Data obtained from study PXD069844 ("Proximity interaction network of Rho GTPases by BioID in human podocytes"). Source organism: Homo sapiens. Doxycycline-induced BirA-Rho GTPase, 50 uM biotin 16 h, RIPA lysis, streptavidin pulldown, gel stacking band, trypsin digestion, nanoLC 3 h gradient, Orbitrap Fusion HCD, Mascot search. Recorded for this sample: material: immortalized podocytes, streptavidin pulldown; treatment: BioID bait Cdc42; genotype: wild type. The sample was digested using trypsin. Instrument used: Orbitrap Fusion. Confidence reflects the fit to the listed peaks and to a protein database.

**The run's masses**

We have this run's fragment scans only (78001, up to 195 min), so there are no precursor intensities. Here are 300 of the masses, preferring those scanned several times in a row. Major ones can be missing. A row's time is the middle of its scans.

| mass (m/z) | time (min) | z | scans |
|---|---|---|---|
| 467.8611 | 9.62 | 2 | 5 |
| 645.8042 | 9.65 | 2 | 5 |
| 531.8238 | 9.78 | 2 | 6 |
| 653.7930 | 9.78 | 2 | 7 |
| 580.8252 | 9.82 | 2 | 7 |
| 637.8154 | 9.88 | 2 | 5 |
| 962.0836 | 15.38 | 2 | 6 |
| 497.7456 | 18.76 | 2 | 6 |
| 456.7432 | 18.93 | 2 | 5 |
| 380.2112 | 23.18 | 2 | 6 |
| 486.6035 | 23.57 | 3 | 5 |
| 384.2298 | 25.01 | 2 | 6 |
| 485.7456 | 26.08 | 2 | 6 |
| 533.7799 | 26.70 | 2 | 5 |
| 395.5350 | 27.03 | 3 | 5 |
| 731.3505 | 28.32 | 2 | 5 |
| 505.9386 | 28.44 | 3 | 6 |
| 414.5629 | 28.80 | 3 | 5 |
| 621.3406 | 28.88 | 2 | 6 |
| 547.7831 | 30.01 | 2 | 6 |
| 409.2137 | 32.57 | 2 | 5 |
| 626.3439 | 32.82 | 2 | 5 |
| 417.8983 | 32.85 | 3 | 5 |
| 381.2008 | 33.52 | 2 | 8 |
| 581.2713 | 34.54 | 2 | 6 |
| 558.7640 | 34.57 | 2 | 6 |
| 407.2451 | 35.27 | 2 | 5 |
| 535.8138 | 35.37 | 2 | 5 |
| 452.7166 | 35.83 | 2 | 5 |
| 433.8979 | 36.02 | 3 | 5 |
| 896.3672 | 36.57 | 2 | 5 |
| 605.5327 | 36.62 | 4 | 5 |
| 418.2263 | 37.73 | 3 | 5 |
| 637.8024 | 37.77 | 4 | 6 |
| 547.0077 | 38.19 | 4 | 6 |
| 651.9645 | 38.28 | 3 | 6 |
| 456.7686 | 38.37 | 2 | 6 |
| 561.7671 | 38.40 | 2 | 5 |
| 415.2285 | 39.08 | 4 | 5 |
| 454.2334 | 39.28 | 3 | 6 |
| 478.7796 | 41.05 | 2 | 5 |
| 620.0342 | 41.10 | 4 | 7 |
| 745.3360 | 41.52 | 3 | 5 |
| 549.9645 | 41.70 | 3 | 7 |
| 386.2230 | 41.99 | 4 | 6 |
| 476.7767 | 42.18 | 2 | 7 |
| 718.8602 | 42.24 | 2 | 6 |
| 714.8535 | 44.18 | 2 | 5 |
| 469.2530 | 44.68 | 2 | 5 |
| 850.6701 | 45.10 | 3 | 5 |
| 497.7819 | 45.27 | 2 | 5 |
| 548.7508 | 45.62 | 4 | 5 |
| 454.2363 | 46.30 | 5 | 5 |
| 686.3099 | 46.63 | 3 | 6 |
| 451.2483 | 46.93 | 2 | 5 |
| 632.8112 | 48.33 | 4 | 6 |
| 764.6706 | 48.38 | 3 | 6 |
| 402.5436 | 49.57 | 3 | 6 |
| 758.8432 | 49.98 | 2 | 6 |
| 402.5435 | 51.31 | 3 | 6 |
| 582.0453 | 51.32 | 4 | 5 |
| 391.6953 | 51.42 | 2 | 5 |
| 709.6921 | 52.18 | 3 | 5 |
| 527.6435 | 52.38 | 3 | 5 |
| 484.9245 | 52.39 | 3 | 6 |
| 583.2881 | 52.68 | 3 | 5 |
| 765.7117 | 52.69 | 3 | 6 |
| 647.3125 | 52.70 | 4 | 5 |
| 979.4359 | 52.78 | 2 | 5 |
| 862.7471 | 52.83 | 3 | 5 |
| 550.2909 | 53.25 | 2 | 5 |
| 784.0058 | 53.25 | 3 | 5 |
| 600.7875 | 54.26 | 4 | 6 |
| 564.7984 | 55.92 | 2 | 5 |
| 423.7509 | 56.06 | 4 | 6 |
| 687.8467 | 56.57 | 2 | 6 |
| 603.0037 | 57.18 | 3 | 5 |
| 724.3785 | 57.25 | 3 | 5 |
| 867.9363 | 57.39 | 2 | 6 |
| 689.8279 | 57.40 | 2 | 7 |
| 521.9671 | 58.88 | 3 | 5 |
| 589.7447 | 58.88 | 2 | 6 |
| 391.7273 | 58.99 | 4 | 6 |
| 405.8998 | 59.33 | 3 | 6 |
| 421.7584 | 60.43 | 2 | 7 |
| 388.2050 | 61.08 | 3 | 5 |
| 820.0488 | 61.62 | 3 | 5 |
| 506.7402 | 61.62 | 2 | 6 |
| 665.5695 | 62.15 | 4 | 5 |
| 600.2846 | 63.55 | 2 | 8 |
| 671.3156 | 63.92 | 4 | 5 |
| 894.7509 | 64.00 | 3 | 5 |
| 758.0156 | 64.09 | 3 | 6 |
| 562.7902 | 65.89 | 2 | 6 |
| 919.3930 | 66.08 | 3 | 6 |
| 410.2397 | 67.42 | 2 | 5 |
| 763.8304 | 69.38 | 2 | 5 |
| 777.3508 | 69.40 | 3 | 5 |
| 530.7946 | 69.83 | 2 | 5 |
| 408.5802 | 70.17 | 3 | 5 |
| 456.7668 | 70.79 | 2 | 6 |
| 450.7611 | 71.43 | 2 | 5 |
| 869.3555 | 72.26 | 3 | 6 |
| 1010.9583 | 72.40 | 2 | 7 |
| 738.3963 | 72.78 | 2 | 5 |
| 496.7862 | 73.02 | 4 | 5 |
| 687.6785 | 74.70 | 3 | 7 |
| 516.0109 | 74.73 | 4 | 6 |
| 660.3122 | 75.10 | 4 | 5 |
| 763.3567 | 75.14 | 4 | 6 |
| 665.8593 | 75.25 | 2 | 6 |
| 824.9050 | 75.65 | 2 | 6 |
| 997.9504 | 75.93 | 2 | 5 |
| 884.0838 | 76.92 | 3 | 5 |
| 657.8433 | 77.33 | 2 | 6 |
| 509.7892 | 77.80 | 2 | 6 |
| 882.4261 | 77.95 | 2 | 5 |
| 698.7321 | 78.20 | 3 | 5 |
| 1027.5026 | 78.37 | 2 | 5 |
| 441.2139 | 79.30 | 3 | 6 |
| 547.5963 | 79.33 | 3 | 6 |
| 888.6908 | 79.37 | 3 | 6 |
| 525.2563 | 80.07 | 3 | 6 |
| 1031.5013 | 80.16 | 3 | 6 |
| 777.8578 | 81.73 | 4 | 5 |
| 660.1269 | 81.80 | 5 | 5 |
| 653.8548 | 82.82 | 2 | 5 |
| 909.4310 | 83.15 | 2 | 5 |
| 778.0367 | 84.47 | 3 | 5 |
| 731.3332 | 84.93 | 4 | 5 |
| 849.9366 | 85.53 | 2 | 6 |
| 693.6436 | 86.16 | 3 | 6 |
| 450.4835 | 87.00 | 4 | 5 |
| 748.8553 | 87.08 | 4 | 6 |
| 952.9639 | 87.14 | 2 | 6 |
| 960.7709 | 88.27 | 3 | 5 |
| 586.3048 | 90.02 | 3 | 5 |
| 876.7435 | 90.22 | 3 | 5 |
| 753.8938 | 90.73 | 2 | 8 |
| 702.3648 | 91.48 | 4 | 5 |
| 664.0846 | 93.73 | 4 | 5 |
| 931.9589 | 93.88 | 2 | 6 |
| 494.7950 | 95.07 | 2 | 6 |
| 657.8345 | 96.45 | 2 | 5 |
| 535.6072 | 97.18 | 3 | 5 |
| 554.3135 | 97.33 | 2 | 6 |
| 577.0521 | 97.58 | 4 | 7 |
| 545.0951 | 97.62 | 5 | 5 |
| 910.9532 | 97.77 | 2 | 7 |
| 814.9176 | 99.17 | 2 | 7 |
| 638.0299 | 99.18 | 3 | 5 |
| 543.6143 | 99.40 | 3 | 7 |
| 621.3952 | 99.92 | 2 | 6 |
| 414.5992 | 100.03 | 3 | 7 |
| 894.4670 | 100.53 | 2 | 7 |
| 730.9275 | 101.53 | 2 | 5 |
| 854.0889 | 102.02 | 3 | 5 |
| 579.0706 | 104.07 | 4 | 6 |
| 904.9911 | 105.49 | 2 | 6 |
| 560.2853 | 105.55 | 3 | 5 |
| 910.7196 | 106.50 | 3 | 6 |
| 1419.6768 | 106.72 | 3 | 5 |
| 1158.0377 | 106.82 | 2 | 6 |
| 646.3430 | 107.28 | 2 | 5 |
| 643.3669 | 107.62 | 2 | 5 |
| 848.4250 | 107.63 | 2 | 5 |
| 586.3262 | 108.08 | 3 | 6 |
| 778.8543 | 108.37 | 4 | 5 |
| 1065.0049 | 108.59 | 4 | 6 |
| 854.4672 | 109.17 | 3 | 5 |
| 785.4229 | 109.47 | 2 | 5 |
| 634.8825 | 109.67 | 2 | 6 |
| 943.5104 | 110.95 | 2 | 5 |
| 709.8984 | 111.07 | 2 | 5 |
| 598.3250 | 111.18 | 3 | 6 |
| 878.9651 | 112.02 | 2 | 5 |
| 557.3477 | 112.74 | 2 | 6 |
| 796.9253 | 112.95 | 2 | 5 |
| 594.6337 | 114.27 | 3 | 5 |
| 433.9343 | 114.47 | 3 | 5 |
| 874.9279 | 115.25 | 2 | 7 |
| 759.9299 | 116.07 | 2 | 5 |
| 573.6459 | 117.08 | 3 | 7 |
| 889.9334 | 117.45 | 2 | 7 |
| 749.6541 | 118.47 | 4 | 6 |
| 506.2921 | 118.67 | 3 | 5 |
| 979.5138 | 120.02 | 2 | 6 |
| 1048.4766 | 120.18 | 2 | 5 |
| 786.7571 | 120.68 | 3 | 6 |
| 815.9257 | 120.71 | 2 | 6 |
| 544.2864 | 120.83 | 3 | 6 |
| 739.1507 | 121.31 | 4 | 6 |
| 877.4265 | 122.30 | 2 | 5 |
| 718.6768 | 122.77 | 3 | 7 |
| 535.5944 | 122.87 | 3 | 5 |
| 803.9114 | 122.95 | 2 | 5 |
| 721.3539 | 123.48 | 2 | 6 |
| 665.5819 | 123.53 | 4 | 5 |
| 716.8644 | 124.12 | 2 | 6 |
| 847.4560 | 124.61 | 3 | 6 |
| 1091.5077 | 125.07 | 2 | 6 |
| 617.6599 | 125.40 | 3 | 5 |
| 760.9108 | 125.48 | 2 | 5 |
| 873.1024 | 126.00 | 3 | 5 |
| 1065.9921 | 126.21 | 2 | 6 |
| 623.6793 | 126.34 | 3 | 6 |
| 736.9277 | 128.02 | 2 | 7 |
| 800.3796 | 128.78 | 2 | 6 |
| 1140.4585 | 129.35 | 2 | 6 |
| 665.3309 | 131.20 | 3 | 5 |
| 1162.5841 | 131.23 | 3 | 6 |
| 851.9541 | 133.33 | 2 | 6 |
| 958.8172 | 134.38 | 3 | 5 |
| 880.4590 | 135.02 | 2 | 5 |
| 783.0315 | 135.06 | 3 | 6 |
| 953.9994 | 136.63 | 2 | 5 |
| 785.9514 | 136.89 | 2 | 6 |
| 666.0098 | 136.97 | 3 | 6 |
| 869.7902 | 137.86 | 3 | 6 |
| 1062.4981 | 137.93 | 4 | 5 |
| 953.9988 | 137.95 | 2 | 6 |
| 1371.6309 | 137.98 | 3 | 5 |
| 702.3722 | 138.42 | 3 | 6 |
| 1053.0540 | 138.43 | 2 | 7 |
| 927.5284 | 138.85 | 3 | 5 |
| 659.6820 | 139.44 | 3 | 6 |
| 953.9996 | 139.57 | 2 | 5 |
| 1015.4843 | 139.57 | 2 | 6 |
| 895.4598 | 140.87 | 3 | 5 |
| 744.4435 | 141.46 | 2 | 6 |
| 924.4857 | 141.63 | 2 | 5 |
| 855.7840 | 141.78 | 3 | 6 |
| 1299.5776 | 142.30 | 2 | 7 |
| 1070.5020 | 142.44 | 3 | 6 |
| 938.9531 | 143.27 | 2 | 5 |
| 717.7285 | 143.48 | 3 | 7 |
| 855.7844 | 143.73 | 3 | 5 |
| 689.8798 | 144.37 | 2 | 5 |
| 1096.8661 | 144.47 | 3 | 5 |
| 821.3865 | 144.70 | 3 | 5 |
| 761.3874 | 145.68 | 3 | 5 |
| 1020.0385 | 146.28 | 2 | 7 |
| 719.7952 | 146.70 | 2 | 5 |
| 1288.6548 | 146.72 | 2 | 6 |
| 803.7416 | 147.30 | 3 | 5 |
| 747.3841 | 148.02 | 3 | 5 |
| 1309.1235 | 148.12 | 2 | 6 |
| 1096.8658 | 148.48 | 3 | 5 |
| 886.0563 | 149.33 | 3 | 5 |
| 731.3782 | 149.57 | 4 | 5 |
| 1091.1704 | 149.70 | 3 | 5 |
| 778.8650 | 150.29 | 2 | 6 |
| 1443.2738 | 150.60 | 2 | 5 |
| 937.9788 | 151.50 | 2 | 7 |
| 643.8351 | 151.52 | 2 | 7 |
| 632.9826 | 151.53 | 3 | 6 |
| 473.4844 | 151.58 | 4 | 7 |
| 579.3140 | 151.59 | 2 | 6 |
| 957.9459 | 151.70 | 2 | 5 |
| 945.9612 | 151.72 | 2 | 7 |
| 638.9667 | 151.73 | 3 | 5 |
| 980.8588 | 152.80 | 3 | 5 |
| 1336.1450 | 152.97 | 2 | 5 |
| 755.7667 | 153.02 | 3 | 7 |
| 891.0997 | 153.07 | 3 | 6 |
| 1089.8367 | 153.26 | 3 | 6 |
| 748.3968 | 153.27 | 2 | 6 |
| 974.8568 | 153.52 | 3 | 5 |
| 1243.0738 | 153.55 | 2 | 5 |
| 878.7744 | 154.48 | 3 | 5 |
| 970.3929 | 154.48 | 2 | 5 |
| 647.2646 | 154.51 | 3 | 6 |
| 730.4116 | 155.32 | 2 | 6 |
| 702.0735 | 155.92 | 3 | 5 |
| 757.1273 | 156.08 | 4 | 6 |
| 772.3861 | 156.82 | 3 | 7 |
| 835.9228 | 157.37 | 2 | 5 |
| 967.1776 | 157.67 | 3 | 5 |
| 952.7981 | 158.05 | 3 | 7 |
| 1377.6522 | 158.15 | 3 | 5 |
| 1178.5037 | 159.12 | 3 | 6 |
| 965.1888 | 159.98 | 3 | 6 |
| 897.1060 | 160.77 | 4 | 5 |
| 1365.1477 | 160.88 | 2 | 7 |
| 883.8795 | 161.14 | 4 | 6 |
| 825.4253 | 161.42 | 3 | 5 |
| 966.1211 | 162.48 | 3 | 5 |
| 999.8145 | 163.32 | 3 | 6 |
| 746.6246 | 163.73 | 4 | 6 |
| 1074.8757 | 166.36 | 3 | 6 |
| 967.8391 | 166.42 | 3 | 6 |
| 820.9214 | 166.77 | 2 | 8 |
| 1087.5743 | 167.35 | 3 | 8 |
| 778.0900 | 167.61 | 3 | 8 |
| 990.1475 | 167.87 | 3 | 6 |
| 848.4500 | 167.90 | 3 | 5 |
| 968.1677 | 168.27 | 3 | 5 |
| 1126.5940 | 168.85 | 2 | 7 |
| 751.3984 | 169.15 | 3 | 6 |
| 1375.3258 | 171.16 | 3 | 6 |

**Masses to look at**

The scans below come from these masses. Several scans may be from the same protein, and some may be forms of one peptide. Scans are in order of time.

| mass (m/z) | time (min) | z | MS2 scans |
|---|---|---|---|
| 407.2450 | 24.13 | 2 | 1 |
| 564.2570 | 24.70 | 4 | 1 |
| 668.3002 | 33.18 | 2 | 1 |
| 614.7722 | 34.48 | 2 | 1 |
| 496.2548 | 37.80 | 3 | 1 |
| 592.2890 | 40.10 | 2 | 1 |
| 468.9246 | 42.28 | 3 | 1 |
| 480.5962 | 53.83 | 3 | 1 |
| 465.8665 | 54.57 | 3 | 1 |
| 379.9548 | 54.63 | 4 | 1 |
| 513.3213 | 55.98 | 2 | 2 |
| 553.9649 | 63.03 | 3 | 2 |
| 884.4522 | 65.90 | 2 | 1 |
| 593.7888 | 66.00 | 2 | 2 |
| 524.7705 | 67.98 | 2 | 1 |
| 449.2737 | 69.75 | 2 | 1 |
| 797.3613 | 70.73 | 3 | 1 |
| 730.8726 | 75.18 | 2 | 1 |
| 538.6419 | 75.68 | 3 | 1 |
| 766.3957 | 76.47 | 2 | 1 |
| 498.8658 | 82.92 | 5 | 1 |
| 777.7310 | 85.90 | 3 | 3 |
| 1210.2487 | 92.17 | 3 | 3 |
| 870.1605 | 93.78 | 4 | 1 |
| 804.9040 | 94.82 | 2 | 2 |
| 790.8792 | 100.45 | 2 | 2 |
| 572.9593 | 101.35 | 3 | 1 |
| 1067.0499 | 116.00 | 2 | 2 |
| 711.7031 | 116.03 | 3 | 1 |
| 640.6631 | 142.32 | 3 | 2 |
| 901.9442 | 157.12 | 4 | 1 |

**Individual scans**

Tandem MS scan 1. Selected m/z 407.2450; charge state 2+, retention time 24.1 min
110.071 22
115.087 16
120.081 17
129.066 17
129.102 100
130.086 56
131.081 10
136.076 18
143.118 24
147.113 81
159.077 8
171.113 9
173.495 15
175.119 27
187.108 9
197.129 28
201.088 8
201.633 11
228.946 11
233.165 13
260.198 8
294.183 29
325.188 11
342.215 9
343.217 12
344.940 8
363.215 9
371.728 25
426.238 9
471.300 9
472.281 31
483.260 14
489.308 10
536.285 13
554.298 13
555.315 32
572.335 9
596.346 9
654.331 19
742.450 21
Marked peaks: no assignments
Top candidate: unknown

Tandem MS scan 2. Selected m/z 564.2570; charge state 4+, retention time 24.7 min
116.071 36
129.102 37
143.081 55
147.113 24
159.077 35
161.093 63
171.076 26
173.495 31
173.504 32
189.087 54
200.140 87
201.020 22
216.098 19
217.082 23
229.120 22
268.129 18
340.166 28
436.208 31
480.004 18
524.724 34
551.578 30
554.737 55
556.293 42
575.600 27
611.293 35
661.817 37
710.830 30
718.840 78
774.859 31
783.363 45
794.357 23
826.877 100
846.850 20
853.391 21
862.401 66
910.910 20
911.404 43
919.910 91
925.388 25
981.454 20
Marked peaks:
ion	m/z
y(1)+ +K	147.113
y(4)+ +SSD	436.208
y(6)++ +DK	340.166
y(7)+ +D	794.357
y(11)++	611.293
y(12)++ +T	661.817
y(13)++ +N	718.840
y(14)++ +E	783.363
y(15)++ +S	826.877
y(15)+++	551.578
y(16)++ +A	862.401
y(17)++ +D	919.910
b(2)+ +ST	189.087
y(1)-H2O+	129.102
y(14)-NH3++	774.859
y(16)-H2O++	853.391
y(17)-H2O++	910.910
y(17)-NH3++	911.404
b(2)-H2O+	171.076
a(2)+	161.093
internal-AS	159.077
internal-TN	216.098
internal-SE	217.082
internal-LD	229.120
Top candidate: STNLDASENTGNKQDDKSSDK - secure
From: Protein ELYS (AHCTF1, Q8WYP5)

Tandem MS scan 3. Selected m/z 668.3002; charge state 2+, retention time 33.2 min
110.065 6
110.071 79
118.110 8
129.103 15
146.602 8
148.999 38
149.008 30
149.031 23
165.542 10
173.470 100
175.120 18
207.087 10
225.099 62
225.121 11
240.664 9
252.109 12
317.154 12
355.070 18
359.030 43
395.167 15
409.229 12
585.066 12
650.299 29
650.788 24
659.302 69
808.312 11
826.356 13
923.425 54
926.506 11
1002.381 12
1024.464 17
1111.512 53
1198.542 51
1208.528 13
Marked peaks:
ion	m/z
y(1)+ +R	175.120
y(7)+	826.356
y(8)+ +P	923.425
y(9)+ +T	1024.464
y(10)+ +S	1111.512
y(11)+ +S	1198.542
b(2)+ +HS	225.099
b(2)-H2O+	207.087
b(4)-H2O+	395.167
parent-H2O++	659.302
immonium H	110.071
Top candidate: HSSTPNSSEFSR - secure
From: Protein SREK1IP1 (SREK1IP1, Q8N9Q2)

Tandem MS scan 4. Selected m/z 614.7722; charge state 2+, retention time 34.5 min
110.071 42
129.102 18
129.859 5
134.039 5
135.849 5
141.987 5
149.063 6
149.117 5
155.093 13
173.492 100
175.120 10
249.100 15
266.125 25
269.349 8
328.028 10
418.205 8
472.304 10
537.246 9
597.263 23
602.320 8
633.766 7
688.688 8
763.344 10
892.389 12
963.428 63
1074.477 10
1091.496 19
Marked peaks:
ion	m/z
y(1)+ +R	175.120
y(3)+ +NE	418.205
y(5)+ +AL	602.320
y(6)+ +C[Carboxymethyl]	763.344
y(7)+ +E	892.389
y(8)+ +A	963.428
y(9)+ +Q	1091.496
b(2)+ +HQ	266.125
y(9)-NH3+	1074.477
y(9)-H2O++	537.246
b(2)-NH3+	249.100
immonium H	110.071
Top candidate: HQAEC[Carboxymethyl]ALNER - secure
From: Cytoplasmic protein NCK2 (NCK2, O43639)

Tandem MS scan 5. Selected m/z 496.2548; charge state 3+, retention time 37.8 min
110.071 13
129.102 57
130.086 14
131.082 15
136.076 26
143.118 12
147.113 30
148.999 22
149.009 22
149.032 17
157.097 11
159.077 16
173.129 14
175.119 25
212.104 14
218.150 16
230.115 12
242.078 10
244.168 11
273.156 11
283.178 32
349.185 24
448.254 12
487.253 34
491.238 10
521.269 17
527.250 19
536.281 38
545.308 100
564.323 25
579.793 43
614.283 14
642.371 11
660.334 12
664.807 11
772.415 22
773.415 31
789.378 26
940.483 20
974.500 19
Marked peaks:
ion	m/z
y(1)+ +R	175.119
y(3)+ +SS	349.185
y(4)+ +V	448.254
y(5)+ +P	545.308
y(5)++	273.156
y(6)+ +D	660.334
y(7)+ +E	789.378
y(9)+ +GK	974.500
y(10)++ +P	536.281
y(11)++ +S	579.793
b(3)+ +AGT	230.115
b(3)-H2O+	212.104
internal-PGK	283.178
internal-PGKED	527.250
Top candidate: AGTVSPGKEDPVSSR - secure
From: G protein-regulated inducer of neurite outgrowth 1 (GPRIN1, Q7Z2K8)

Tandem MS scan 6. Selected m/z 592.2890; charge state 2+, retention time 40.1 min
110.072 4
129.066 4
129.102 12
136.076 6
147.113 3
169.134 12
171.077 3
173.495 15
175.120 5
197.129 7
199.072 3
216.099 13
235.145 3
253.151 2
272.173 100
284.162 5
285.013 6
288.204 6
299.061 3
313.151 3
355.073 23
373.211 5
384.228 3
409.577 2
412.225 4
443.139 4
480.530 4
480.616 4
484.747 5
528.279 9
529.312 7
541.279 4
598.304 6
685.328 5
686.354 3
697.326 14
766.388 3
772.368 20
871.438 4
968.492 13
Marked peaks:
ion	m/z
y(1)+ +R	175.120
y(2)+ +P	272.173
y(5)+ +PGD	541.279
y(6)+ +G	598.304
y(7)+ +S	685.328
y(8)+ +S	772.368
y(9)+ +V	871.438
y(10)+ +P	968.492
y(10)++	484.747
b(2)+ +TN	216.099
b(3)+ +P	313.151
b(4)+ +V	412.225
b(2)-NH3+	199.072
a(4)+	384.228
internal-PV-CO	169.134
internal-PV	197.129
internal-PVS	284.162
Top candidate: TNPVSSGPGDPR - secure
From: G protein-regulated inducer of neurite outgrowth 1 (GPRIN1, Q7Z2K8)

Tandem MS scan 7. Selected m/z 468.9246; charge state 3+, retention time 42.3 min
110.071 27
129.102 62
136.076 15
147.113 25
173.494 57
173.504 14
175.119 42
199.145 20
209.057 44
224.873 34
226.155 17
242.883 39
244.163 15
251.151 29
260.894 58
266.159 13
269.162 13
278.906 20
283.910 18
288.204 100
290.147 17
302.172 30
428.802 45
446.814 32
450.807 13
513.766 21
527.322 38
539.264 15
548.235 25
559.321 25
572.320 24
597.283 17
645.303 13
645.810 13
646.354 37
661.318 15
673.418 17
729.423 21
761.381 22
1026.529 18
Marked peaks:
ion	m/z
y(1)+ +R	175.119
y(2)+ +L	288.204
y(5)+ +GVD	559.321
y(6)+ +S	646.354
y(7)+ +D	761.381
y(10)+ +PPA	1026.529
y(10)++	513.766
b(2)+ +LH	251.151
immonium H	110.071
Top candidate: LHKPPADSGVDLR - secure
From: Monocarboxylate transporter 4 (SLC16A3, O15427)

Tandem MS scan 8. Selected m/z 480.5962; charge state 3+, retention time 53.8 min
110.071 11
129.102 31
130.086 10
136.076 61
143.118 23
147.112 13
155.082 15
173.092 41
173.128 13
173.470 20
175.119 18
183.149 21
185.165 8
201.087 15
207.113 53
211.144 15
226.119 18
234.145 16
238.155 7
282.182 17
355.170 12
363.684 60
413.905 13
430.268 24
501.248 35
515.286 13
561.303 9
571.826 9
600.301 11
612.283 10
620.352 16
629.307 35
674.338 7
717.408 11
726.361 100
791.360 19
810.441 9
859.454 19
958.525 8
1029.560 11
Marked peaks:
ion	m/z
y(1)+ +K	147.112
y(2)+ +S	234.145
y(4)+ +PV	430.268
y(6)+ +ED	674.338
y(8)+ +GK	859.454
y(9)+ +V	958.525
y(10)+ +A	1029.560
y(10)++	515.286
y(11)++ +L	571.826
y(12)++ +P	620.352
y(12)+++	413.905
b(2)+ +AE	201.087
y(1)-H2O+	129.102
y(1)-NH3+	130.086
a(2)+	173.092
internal-PLA	282.182
Top candidate: AEPLAVGKEDPVSK - secure
From: G protein-regulated inducer of neurite outgrowth 1 (GPRIN1, Q7Z2K8)

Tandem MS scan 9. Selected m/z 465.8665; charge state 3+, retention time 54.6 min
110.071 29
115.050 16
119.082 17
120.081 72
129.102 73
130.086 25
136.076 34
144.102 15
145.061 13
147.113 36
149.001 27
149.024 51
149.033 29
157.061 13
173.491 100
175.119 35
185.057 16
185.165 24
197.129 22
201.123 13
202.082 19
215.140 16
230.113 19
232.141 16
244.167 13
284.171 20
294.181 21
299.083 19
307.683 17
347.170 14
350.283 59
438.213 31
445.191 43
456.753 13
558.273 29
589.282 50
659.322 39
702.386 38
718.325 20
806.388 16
Marked peaks:
ion	m/z
y(1)+ +K	147.113
y(2)+ +H	284.171
y(3)+ +C[Carboxymethyl]	445.191
y(4)+ +I	558.273
y(5)+ +T	659.322
y(6)+ +F	806.388
b(2)+ +SN	202.082
y(1)-H2O+	129.102
y(1)-NH3+	130.086
y(7)-H2O++	438.213
b(2)-NH3+	185.057
immonium H	110.071
immonium F	120.081
Top candidate: SNEDGSFTIC[Carboxymethyl]HK - secure
From: Copine-8 (CPNE8, Q86YQ8)

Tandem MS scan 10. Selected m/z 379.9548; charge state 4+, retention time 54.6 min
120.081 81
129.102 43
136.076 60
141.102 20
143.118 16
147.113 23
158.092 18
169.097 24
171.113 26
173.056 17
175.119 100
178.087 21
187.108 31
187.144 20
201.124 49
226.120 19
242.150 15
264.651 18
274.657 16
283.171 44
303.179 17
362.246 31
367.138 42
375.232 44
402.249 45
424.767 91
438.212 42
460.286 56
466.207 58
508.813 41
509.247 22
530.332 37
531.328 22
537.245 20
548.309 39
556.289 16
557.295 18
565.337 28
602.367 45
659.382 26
Marked peaks:
ion	m/z
y(1)+ +R	175.119
y(4)+ +PHR	565.337
y(4)++	283.171
y(6)++ +AL	375.232
y(7)++ +V	424.767
y(8)++ +A	460.286
y(9)++ +P	508.813
b(2)+ +DG	173.056
y(1)-NH3+	158.092
y(4)-NH3+	548.309
y(4)-NH3++	274.657
internal-AVA	242.150
Top candidate: DGVGGDPAVALPHRR - secure
From: Protein ERGIC-53 (LMAN1, P49257)

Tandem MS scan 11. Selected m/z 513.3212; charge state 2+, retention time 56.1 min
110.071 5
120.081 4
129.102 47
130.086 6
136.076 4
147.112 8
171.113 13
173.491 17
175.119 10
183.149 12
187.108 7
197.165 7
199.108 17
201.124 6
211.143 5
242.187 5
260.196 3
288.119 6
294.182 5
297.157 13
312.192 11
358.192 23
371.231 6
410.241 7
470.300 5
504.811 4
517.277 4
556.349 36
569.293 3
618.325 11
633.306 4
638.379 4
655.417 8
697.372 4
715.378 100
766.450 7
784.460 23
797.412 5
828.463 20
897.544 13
Marked peaks:
ion	m/z
y(1)+ +K	147.112
y(2)+ +L	260.196
y(5)+ +PAQ	556.349
y(6)+ +V	655.417
y(7)+ +E	784.460
y(8)+ +I	897.544
b(2)+ +KI	242.187
b(3)+ +E	371.231
b(4)+ +V	470.300
b(7)+ +PAQ	766.450
y(1)-H2O+	129.102
y(1)-NH3+	130.086
parent-NH3++	504.811
internal-PAQ	297.157
internal-PAQL	410.241
Top candidate: KIEVPAQLK - secure
From: Protein ELYS (AHCTF1, Q8WYP5)
Further peaks fit a co-eluting peptide: TPLPTVNER/2 at m/z 513.78, with y(1)+ 175.119, b(2)+ 199.108, b(3)+ 312.192, y(4)+ 517.277, y(5)+ 618.325, y(6)+ 715.378, y(7)+ 828.463

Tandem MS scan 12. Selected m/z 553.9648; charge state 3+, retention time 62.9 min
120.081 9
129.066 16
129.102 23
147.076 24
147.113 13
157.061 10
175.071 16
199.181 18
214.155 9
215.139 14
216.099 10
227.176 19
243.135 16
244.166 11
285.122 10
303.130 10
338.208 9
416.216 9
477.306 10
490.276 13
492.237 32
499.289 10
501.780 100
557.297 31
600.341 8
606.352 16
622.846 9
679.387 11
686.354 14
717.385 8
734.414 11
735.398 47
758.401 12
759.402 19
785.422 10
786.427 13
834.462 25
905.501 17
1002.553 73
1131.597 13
Marked peaks:
ion	m/z
y(1)+ +K	147.113
y(4)+ +TTK	477.306
y(5)+ +E	606.352
y(6)+ +E	735.398
y(7)+ +V	834.462
y(8)+ +A	905.501
y(9)+ +P	1002.553
y(9)++	501.780
y(10)+ +E	1131.597
y(11)++ +L	622.846
y(12)++ +L	679.387
b(2)+ +SS	175.071
b(3)+ +Q	303.130
b(4)+ +L	416.216
y(1)-H2O+	129.102
y(6)-H2O+	717.385
y(10)-H2O++	557.297
y(13)-H2O++	734.414
b(2)-H2O+	157.061
b(3)-H2O+	285.122
a(2)+	147.076
internal-LL-CO	199.181
internal-LE-CO	215.139
internal-SQ	216.099
internal-LL	227.176
internal-LE	243.135
Top candidate: SSQLLEPAVEETTKK - secure
From: Protein ELYS (AHCTF1, Q8WYP5)

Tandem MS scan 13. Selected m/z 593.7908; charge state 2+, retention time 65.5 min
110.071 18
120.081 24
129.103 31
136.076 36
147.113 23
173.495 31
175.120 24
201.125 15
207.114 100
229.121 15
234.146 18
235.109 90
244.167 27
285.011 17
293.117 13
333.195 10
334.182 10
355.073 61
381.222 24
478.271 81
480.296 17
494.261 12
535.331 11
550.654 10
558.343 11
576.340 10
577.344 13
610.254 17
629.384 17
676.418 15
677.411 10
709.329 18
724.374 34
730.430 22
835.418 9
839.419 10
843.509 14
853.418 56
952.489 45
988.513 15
Marked peaks:
ion	m/z
y(1)+ +K	147.113
y(2)+ +P	244.167
y(3)+ +H	381.222
y(4)+ +V	480.296
y(6)+ +ED	724.374
y(7)+ +E	853.418
y(8)+ +V	952.489
b(2)+ +SF	235.109
b(3)+ +V	334.182
y(1)-H2O+	129.103
a(2)+	207.114
internal-VE-CO	201.125
internal-VE	229.121
immonium H	110.071
immonium F	120.081
Top candidate: SFVEEDVHPK - secure
From: Protein ELYS (AHCTF1, Q8WYP5)

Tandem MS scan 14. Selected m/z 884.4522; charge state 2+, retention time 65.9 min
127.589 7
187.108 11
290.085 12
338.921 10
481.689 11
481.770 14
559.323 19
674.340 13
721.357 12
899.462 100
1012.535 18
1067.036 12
Marked peaks:
ion	m/z
y(5)+	559.323
y(6)+ +N[Deamidated]	674.340
y(8)+ +PQ	899.462
y(9)+ +I	1012.535
internal-SV	187.108
Top candidate: GLSQNQQIPQN[Deamidated]SVTPR - probable
From: Protein ELYS (AHCTF1, Q8WYP5)

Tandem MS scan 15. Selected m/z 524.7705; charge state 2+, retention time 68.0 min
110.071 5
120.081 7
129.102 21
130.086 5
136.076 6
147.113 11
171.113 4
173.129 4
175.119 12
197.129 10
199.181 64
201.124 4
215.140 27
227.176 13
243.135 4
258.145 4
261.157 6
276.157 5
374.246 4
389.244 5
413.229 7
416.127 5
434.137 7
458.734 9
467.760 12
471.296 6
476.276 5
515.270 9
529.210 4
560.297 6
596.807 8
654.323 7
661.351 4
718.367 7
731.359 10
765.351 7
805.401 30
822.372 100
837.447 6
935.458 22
Marked peaks:
ion	m/z
y(1)+ +K	147.113
y(2)+ +E	276.157
y(3)+ +I	389.244
y(4)+ +S	476.276
y(6)+ +C[Carboxymethyl]Q	765.351
y(7)+ +G	822.372
y(8)+ +L	935.458
b(2)+ +LL	227.176
y(1)-H2O+	129.102
y(1)-NH3+	130.086
y(2)-H2O+	258.145
a(2)+	199.181
internal-LG	171.113
internal-SI-CO	173.129
internal-SI	201.124
internal-IE-CO	215.140
internal-IE	243.135
internal-GC[Carboxymethyl]QS	434.137
Top candidate: LLGC[Carboxymethyl]QSIEK - secure
From: Protein ELYS (AHCTF1, Q8WYP5)

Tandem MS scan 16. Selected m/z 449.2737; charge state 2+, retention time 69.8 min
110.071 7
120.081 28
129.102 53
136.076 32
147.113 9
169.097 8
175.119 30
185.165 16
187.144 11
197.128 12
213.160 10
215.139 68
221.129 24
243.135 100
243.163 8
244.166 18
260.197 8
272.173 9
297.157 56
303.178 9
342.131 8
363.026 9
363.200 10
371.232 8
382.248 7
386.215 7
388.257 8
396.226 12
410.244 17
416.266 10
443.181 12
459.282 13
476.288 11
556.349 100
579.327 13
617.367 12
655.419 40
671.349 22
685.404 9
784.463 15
Compared with scan 11, this peptide measures about 128.09 Da lighter. Recurring here: that scan's y(1)+, y(2)+, y(5)+, y(6)+ and y(7)+. Shifted by that mass: scan 11's b(3)+ to 243.135 (b(2)+ here).
Marked peaks:
ion	m/z
y(1)+ +K	147.113
y(2)+ +L	260.197
y(3)+ +Q	388.257
y(5)+ +PA	556.349
y(6)+ +V	655.419
y(7)+ +E	784.463
b(2)+ +IE	243.135
y(1)-H2O+	129.102
y(3)-NH3+	371.232
a(2)+	215.139
internal-PA	169.097
internal-VP	197.128
internal-PAQ	297.157
internal-VPAQ	396.226
internal-PAQL	410.244
Top candidate: IEVPAQLK - secure
From: Protein ELYS (AHCTF1, Q8WYP5)

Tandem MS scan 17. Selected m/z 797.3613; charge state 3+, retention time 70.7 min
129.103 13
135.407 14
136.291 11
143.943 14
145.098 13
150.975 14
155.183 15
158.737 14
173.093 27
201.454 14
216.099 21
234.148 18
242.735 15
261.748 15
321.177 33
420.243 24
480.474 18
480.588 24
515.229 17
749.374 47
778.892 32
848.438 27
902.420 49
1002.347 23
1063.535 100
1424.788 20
Marked peaks:
ion	m/z
y(2)+ +SK	234.148
y(3)+ +S	321.177
y(4)+ +V	420.243
y(7)+ +DDV	749.374
y(8)+ +V	848.438
y(10)+ +SQ	1063.535
b(2)+ +TA	173.093
y(1)-H2O+	129.103
a(2)+	145.098
internal-SQ	216.099
Top candidate: TAQETSTM[Oxidation]TM[Oxidation]NVSQVDDVVSSK - probable
From: Protein ELYS (AHCTF1, Q8WYP5)

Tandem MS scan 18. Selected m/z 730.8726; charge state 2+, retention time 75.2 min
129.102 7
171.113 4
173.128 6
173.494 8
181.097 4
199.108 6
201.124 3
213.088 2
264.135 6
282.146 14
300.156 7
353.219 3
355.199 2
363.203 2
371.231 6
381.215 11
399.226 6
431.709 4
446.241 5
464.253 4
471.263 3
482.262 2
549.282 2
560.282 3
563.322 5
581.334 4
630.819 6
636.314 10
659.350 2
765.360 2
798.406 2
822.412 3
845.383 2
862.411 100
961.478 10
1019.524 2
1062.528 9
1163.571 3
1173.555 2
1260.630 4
Marked peaks:
ion	m/z
y(4)+	549.282
y(5)+ +S	636.314
y(6)+ +E	765.360
y(7)+ +P	862.411
y(7)++	431.709
y(8)+ +V	961.478
y(9)+ +T	1062.528
y(10)+ +T	1163.571
y(11)+ +P	1260.630
y(11)++	630.819
b(2)+ +SL	201.124
b(4)+ +PT	399.226
y(7)-NH3+	845.383
b(4)-H2O+	381.215
b(5)-H2O+	482.262
b(6)-H2O+	581.334
a(2)+	173.128
a(4)+	371.231
internal-PT-CO	171.113
internal-PT-H2O	181.097
internal-PT	199.108
internal-PTT-H2O	282.146
internal-PTT	300.156
Top candidate: SLPTTVPESPNYR - secure
From: La-related protein 1 (LARP1, Q6PKG0)

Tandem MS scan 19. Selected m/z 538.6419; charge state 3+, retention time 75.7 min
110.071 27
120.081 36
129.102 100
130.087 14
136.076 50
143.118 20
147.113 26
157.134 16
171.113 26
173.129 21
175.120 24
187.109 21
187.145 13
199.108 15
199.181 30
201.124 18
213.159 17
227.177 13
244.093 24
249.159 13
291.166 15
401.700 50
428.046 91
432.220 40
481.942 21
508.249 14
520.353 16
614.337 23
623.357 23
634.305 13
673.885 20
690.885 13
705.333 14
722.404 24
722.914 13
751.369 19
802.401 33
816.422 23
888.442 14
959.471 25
Marked peaks:
ion	m/z
y(1)+ +K	147.113
y(3)+ +SG	291.166
y(12)++	623.357
y(13)++ +T	673.885
y(14)++ +P	722.404
y(14)+++	481.942
b(2)+ +VA	171.113
y(1)-H2O+	129.102
y(1)-NH3+	130.087
y(2)-NH3+	187.109
a(2)+	143.118
Top candidate: VAPTSAEKVDLVLSGK - probable
From: G protein-regulated inducer of neurite outgrowth 1 (GPRIN1, Q7Z2K8)

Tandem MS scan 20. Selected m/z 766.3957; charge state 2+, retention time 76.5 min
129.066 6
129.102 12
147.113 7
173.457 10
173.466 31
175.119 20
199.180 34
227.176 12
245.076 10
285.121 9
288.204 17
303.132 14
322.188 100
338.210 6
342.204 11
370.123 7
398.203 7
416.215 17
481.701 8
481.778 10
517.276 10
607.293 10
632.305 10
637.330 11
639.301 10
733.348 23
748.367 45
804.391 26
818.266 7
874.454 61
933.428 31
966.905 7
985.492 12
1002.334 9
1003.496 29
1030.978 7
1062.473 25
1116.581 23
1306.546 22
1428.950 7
Compared with scan 12, this peptide measures about 128.10 Da lighter. Recurring here: that scan's b(3)+, b(4)+ and y(1)+. Shifted by that mass: scan 12's y(6)+ to 607.293 (y(5)+ here), y(9)+ to 874.454 (y(8)+ here), y(10)+ to 1003.496 (y(9)+ here).
Marked peaks:
ion	m/z
y(1)+ +K	147.113
y(5)+	607.293
y(8)+ +PAV	874.454
y(9)+ +E	1003.496
y(10)+ +L	1116.581
b(3)+ +SSQ	303.132
b(4)+ +L	416.215
y(1)-H2O+	129.102
y(9)-H2O+	985.492
b(3)-H2O+	285.121
b(4)-H2O+	398.203
Top candidate: SSQLLEPAVEETTK - probable
From: Protein ELYS (AHCTF1, Q8WYP5)
Further peaks fit a co-eluting peptide: LLDEEEATDNDLR/2 at m/z 766.86, with y(1)+ 175.119, b(2)+ 227.176, y(2)+ 288.204, b(3)+ 342.204, y(4)+ 517.276, y(5)+ 632.305, y(6)+ 733.348, y(7)+ 804.391, y(8)+ 933.428, y(9)+ 1062.473, y(11)+ 1306.546

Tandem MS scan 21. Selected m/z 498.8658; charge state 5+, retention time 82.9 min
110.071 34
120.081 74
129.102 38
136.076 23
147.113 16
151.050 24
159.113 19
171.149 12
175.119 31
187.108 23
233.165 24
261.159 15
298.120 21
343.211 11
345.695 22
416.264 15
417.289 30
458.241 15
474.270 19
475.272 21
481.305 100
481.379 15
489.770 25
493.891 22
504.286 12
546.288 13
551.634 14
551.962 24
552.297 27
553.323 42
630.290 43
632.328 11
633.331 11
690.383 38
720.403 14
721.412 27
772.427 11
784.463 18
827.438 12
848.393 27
Marked peaks:
ion	m/z
y(1)+ +R	175.119
y(3)+ +LQ	416.264
y(4)+ +H	553.323
y(5)+ +H	690.383
y(5)++	345.695
b(2)+ +FL	261.159
y(6)-NH3+	772.427
y(13)-NH3++	827.438
b(4)-H2O+	458.241
a(2)+	233.165
immonium H	110.071
immonium F	120.081
Top candidate: FLQSSASVQNHEFLLVHHLQR - probable
From: Protein ELYS (AHCTF1, Q8WYP5)

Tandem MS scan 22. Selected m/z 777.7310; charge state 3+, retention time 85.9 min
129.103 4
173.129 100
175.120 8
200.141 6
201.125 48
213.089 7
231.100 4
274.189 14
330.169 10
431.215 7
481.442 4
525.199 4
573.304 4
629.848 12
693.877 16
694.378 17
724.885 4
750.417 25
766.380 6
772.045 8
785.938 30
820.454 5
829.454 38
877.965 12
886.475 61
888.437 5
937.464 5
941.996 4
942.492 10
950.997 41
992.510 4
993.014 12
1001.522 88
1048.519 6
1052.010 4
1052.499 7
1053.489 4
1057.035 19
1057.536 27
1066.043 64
Marked peaks:
ion	m/z
y(1)+ +R	175.120
y(2)+ +V	274.189
y(9)++	573.304
y(10)++ +L	629.848
y(11)++ +Q	693.877
y(12)++ +L	750.417
y(13)++ +A	785.938
y(14)++ +S	829.454
y(15)++ +N	886.475
y(16)++ +E	950.997
y(17)++ +T	1001.522
y(18)++ +E	1066.043
b(2)+ +SL	201.125
b(3)+ +E	330.169
b(4)+ +T	431.215
y(14)-H2O++	820.454
y(15)-NH3++	877.965
y(16)-H2O++	941.996
y(16)-NH3++	942.492
y(17)-H2O++	992.510
y(17)-NH3++	993.014
y(18)-H2O++	1057.035
y(18)-NH3++	1057.536
a(2)+	173.129
internal-ET-H2O	213.089
internal-ET	231.100
y(11)++ isotope	694.378
Top candidate: SLETENSALQLQVTEREEVR - secure
From: Lamin-B1 (LMNB1, P20700)

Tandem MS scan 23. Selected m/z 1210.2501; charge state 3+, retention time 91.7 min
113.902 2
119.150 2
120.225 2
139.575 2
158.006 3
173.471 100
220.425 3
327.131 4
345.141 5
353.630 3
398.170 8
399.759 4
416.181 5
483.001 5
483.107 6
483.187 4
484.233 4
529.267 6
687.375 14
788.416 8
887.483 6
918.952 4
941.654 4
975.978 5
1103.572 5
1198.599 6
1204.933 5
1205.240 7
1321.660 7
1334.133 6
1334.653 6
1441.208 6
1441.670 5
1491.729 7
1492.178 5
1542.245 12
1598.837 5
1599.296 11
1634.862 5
Marked peaks:
ion	m/z
y(6)+	687.375
y(7)+ +T	788.416
y(8)+ +V	887.483
y(10)+ +SE	1103.572
y(12)+ +FA	1321.660
y(18)++	975.978
y(24)++	1334.133
b(4)-H2O+	345.141
b(5)-H2O+	416.181
b(6)-H2O+	529.267
Top candidate: SSSTALTTNVTEQTEKDGDKDVFASEVTPSDLQK - uncertain
From: Protein ELYS (AHCTF1, Q8WYP5), if the peptide is right

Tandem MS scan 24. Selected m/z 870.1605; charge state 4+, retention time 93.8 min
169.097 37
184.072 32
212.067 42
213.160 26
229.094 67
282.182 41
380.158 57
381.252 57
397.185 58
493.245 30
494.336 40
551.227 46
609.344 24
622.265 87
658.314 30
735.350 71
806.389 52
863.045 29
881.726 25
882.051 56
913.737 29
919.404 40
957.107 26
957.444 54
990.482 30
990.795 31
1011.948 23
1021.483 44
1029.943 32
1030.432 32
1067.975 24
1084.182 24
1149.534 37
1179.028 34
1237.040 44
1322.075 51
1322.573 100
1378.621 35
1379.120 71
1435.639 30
Marked peaks:
ion	m/z
y(4)+	551.227
y(5)+ +A	622.265
y(6)+ +L	735.350
y(7)+ +A	806.389
y(9)+ +SQ	1021.483
y(11)+ +GA	1149.534
y(13)+ +ND	1378.621
y(18)++	1029.943
y(21)++ +GQI	1179.028
y(24)++ +GNN[Deamidated]	1322.075
y(24)+++	881.726
y(25)+++ +I	919.404
y(26)+++ +I	957.107
b(2)+ +NN	229.094
b(4)+ +PA	397.185
b(6)+ +IV	609.344
b(2)-NH3+	212.067
b(4)-NH3+	380.158
b(5)-NH3+	493.245
internal-PA	169.097
internal-IV	213.160
internal-PAI	282.182
internal-PAIV	381.252
internal-PAIVI	494.336
y(26)+++ isotope	957.444
y(24)++ isotope	1322.573
Top candidate: NNPAIVIIGNN[Deamidated]GQIHYDHQNDGASQALASC[Carboxymethyl]QR - favoured; alternatively NNPAIVIIGN[Deamidated]NGQIHYDHQNDGASQALASC[Carboxymethyl]QR - outside chance
Localization is not certain.
From: Protein ERGIC-53 (LMAN1, P49257)

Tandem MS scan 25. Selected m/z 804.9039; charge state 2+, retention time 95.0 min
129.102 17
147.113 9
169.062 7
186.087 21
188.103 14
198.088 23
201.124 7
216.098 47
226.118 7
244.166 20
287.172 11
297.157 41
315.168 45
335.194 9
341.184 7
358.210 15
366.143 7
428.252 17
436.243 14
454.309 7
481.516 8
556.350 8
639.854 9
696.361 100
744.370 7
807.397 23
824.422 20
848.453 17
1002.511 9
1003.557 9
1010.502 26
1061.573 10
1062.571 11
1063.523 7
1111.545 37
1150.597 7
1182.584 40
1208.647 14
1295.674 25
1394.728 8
Marked peaks:
ion	m/z
y(1)+ +K	147.113
y(2)+ +P	244.166
y(3)+ +N	358.210
y(5)+ +VV	556.350
y(7)+ +YE	848.453
y(9)+ +NV	1061.573
y(10)+ +F	1208.647
b(2)+ +GQ	186.087
y(1)-H2O+	129.102
y(3)-NH3+	341.184
b(2)-NH3+	169.062
y(9)+ isotope	1062.571
Top candidate: GQSQFNVYEVVNPK - secure
From: Copine-8 (CPNE8, Q86YQ8)
Further peaks fit a co-eluting peptide: NTVLATWQPYTTSK/2 at m/z 805.41, with b(2)+ 216.098, b(3)+ 315.168, y(3)+ 335.194, b(4)+ 428.252, y(4)+ 436.243, y(6)+ 696.361, y(7)+ 824.422, y(8)+ 1010.502, y(9)+ 1111.545, y(10)+ 1182.584, y(11)+ 1295.674

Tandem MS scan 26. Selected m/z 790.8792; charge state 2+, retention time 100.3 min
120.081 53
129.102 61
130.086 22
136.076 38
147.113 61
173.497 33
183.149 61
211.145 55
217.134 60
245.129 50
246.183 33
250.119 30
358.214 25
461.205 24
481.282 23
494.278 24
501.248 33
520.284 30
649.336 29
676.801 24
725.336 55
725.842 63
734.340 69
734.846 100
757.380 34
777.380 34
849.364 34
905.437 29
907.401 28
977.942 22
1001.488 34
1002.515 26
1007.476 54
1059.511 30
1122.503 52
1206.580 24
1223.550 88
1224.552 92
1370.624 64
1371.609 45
Marked peaks:
ion	m/z
y(1)+ +K	147.113
y(2)+ +V	246.183
y(4)+ +C[Carboxymethyl]L	520.284
y(6)+ +QE	777.380
y(8)+ +TE	1007.476
y(9)+ +D	1122.503
y(10)+ +T	1223.550
y(11)+ +F	1370.624
y(12)++ +P	734.340
b(2)+ +LP	211.145
b(3)+ +F	358.214
y(1)-H2O+	129.102
y(1)-NH3+	130.086
y(11)-H2O++	676.801
y(12)-H2O++	725.336
a(2)+	183.149
internal-PF-CO	217.134
internal-PF	245.129
internal-PFTD	461.205
immonium F	120.081
y(12)-H2O++ isotope	725.842
y(12)++ isotope	734.846
y(10)+ isotope	1224.552
Top candidate: LPFTDTEQEC[Carboxymethyl]LVK - secure
From: Protein ELYS (AHCTF1, Q8WYP5)

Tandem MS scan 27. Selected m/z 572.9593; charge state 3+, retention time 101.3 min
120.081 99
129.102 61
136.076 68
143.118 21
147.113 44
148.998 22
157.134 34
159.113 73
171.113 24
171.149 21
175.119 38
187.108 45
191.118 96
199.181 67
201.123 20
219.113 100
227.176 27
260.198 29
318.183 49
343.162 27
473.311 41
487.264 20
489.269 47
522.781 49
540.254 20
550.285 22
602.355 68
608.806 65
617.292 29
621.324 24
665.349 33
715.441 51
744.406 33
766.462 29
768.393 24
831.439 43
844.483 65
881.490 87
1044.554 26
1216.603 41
Marked peaks:
ion	m/z
y(1)+ +K	147.113
y(2)+ +L	260.198
y(4)+ +ND	489.269
y(5)+ +I	602.355
y(6)+ +I	715.441
y(7)+ +E	844.483
b(2)+ +SV	187.108
y(1)-H2O+	129.102
a(2)+	159.113
internal-VEN	343.162
Top candidate: SVENQESVEIINDLK - secure
From: Protein ELYS (AHCTF1, Q8WYP5)

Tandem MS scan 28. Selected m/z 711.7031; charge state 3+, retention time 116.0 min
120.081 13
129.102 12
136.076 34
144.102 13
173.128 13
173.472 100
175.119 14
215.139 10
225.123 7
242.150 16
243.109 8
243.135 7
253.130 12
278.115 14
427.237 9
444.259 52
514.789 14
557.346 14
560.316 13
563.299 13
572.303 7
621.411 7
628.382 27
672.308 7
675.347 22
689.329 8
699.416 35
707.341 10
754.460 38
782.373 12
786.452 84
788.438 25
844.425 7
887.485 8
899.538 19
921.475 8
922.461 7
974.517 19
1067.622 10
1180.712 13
Marked peaks:
ion	m/z
y(1)+ +R	175.119
y(4)+ +PAT	444.259
y(5)+ +I	557.346
y(6)+ +A	628.382
y(7)+ +A	699.416
y(8)+ +S	786.452
y(9)+ +L	899.538
b(2)+ +YN	278.115
b(7)+	707.341
y(4)-NH3+	427.237
b(7)-H2O+	689.329
internal-QL	242.150
internal-NQ	243.109
immonium Y	136.076
Top candidate: YNSTAGIGDLNQLSAAIPATR - probable
From: Copine-8 (CPNE8, Q86YQ8)

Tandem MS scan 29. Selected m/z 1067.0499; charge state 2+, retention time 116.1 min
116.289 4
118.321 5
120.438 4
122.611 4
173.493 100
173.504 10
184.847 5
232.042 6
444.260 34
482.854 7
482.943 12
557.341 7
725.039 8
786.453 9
Same neutral mass as scan 28, in a different charge state and at about the same time. Recurring here: that scan's y(4)+, y(5)+ and y(8)+.
Marked peaks:
ion	m/z
y(4)+	444.260
y(5)+ +I	557.341
y(8)+ +SAA	786.453
Top candidate: YNSTAGIGDLNQLSAAIPATR - uncertain
From: Copine-8 (CPNE8, Q86YQ8), if the peptide is right

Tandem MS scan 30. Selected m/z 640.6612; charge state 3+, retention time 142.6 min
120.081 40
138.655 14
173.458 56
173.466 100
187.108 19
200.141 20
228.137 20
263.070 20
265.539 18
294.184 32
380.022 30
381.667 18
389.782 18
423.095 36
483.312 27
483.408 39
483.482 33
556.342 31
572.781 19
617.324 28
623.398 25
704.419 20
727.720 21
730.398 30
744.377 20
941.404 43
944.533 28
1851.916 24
Marked peaks:
ion	m/z
y(5)+	617.324
y(6)+ +I	730.398
y(8)+ +TL	944.533
b(2)+ +M[Oxidation]D	263.070
immonium F	120.081
Top candidate: M[Oxidation]DADGFLPITLIASFHR - favoured
From: La-related protein 1 (LARP1, Q6PKG0), if the peptide is right

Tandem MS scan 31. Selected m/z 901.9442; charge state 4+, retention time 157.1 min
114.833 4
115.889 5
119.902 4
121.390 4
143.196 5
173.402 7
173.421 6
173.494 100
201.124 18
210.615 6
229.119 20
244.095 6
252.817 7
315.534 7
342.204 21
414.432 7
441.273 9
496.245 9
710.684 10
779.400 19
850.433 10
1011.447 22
Marked peaks:
ion	m/z
y(4)+	496.245
y(7)+ +PSV	779.400
y(8)+ +A	850.433
y(9)+ +C[Carboxymethyl]	1011.447
b(2)+ +DL	229.119
b(3)+ +L	342.204
b(4)+ +V	441.273
a(2)+	201.124
Top candidate: DLLVAAEAFSELNHLSPVQGTEASLC[Carboxymethyl]APSVYEGK as its M+1 isotope - uncertain
From: Protein ELYS (AHCTF1, Q8WYP5), if the peptide is right

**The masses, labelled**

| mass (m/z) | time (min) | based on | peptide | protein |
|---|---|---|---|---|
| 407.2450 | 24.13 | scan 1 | unlabelled | - |
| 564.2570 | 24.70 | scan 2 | STNLDASENTGNKQDDKSSDK | AHCTF1 |
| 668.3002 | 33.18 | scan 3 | HSSTPNSSEFSR | SREK1IP1 |
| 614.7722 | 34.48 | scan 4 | HQAEC[Carboxymethyl]ALNER | NCK2 |
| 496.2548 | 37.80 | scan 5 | AGTVSPGKEDPVSSR | GPRIN1 |
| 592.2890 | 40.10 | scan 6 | TNPVSSGPGDPR | GPRIN1 |
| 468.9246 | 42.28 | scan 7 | LHKPPADSGVDLR | SLC16A3 |
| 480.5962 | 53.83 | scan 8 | AEPLAVGKEDPVSK | GPRIN1 |
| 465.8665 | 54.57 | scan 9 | SNEDGSFTIC[Carboxymethyl]HK | CPNE8 |
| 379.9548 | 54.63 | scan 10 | DGVGGDPAVALPHRR | LMAN1 |
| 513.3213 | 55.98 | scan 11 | KIEVPAQLK | AHCTF1 |
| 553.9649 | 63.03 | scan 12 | SSQLLEPAVEETTKK | AHCTF1 |
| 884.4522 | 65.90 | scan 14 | GLSQNQQIPQN[Deamidated]SVTPR | AHCTF1 |
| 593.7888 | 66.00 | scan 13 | SFVEEDVHPK | AHCTF1 |
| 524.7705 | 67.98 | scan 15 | LLGC[Carboxymethyl]QSIEK | AHCTF1 |
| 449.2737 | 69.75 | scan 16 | IEVPAQLK | AHCTF1 |
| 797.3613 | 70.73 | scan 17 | TAQETSTM[Oxidation]TM[Oxidation]NVSQVDDVVSSK | AHCTF1 |
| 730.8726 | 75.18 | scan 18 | SLPTTVPESPNYR | LARP1 |
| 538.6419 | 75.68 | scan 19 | VAPTSAEKVDLVLSGK | GPRIN1 |
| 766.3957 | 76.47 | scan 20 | SSQLLEPAVEETTK | AHCTF1 |
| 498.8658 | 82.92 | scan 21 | FLQSSASVQNHEFLLVHHLQR | AHCTF1 |
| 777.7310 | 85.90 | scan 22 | SLETENSALQLQVTEREEVR | LMNB1 |
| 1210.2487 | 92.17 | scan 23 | SSSTALTTNVTEQTEKDGDKDVFASEVTPSDLQK (uncertain) | AHCTF1, if the peptide is right |
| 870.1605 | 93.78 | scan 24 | NNPAIVIIGNN[Deamidated]GQIHYDHQNDGASQALASC[Carboxymethyl]QR (site uncertain) | LMAN1 |
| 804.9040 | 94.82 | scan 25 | GQSQFNVYEVVNPK | CPNE8 |
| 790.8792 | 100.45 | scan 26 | LPFTDTEQEC[Carboxymethyl]LVK | AHCTF1 |
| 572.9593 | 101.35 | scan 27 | SVENQESVEIINDLK | AHCTF1 |
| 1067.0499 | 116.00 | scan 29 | YNSTAGIGDLNQLSAAIPATR (uncertain) | CPNE8, if the peptide is right |
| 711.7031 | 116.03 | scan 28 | YNSTAGIGDLNQLSAAIPATR | CPNE8 |
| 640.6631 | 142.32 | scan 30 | M[Oxidation]DADGFLPITLIASFHR (uncertain) | LARP1, if the peptide is right |
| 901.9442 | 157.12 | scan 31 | DLLVAAEAFSELNHLSPVQGTEASLC[Carboxymethyl]APSVYEGK as its M+1 isotope (uncertain) | AHCTF1, if the peptide is right |

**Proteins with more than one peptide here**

- Scans 2, 11, 12, 13, 14, 15, 16, 17, 20, 21, 26 and 27: 12 peptides of Protein ELYS (AHCTF1, Q8WYP5). These scans cover residues 351-359, 928-961, 1232-1241, 1717-1738, 1795-1810, 1846-1860, 1878-1892, 1908-1928 and 2133-2141 of its 2266 residues. Scans 23 and 31 may belong here too.
- Scans 5, 6, 8 and 19: 4 peptides of G protein-regulated inducer of neurite outgrowth 1 (GPRIN1, Q7Z2K8). These scans cover residues 273-288, 448-462, 487-498 and 543-556 of its 1008 residues.
- Scans 9, 25 and 28: 3 peptides of Copine-8 (CPNE8, Q86YQ8). These scans cover residues 5-25, 187-198 and 258-271 of its 564 residues. Scan 29 may belong here too.
- Scans 10 and 24: 2 peptides of Protein ERGIC-53 (LMAN1, P49257). These scans cover residues 31-45 and 161-192 of its 510 residues.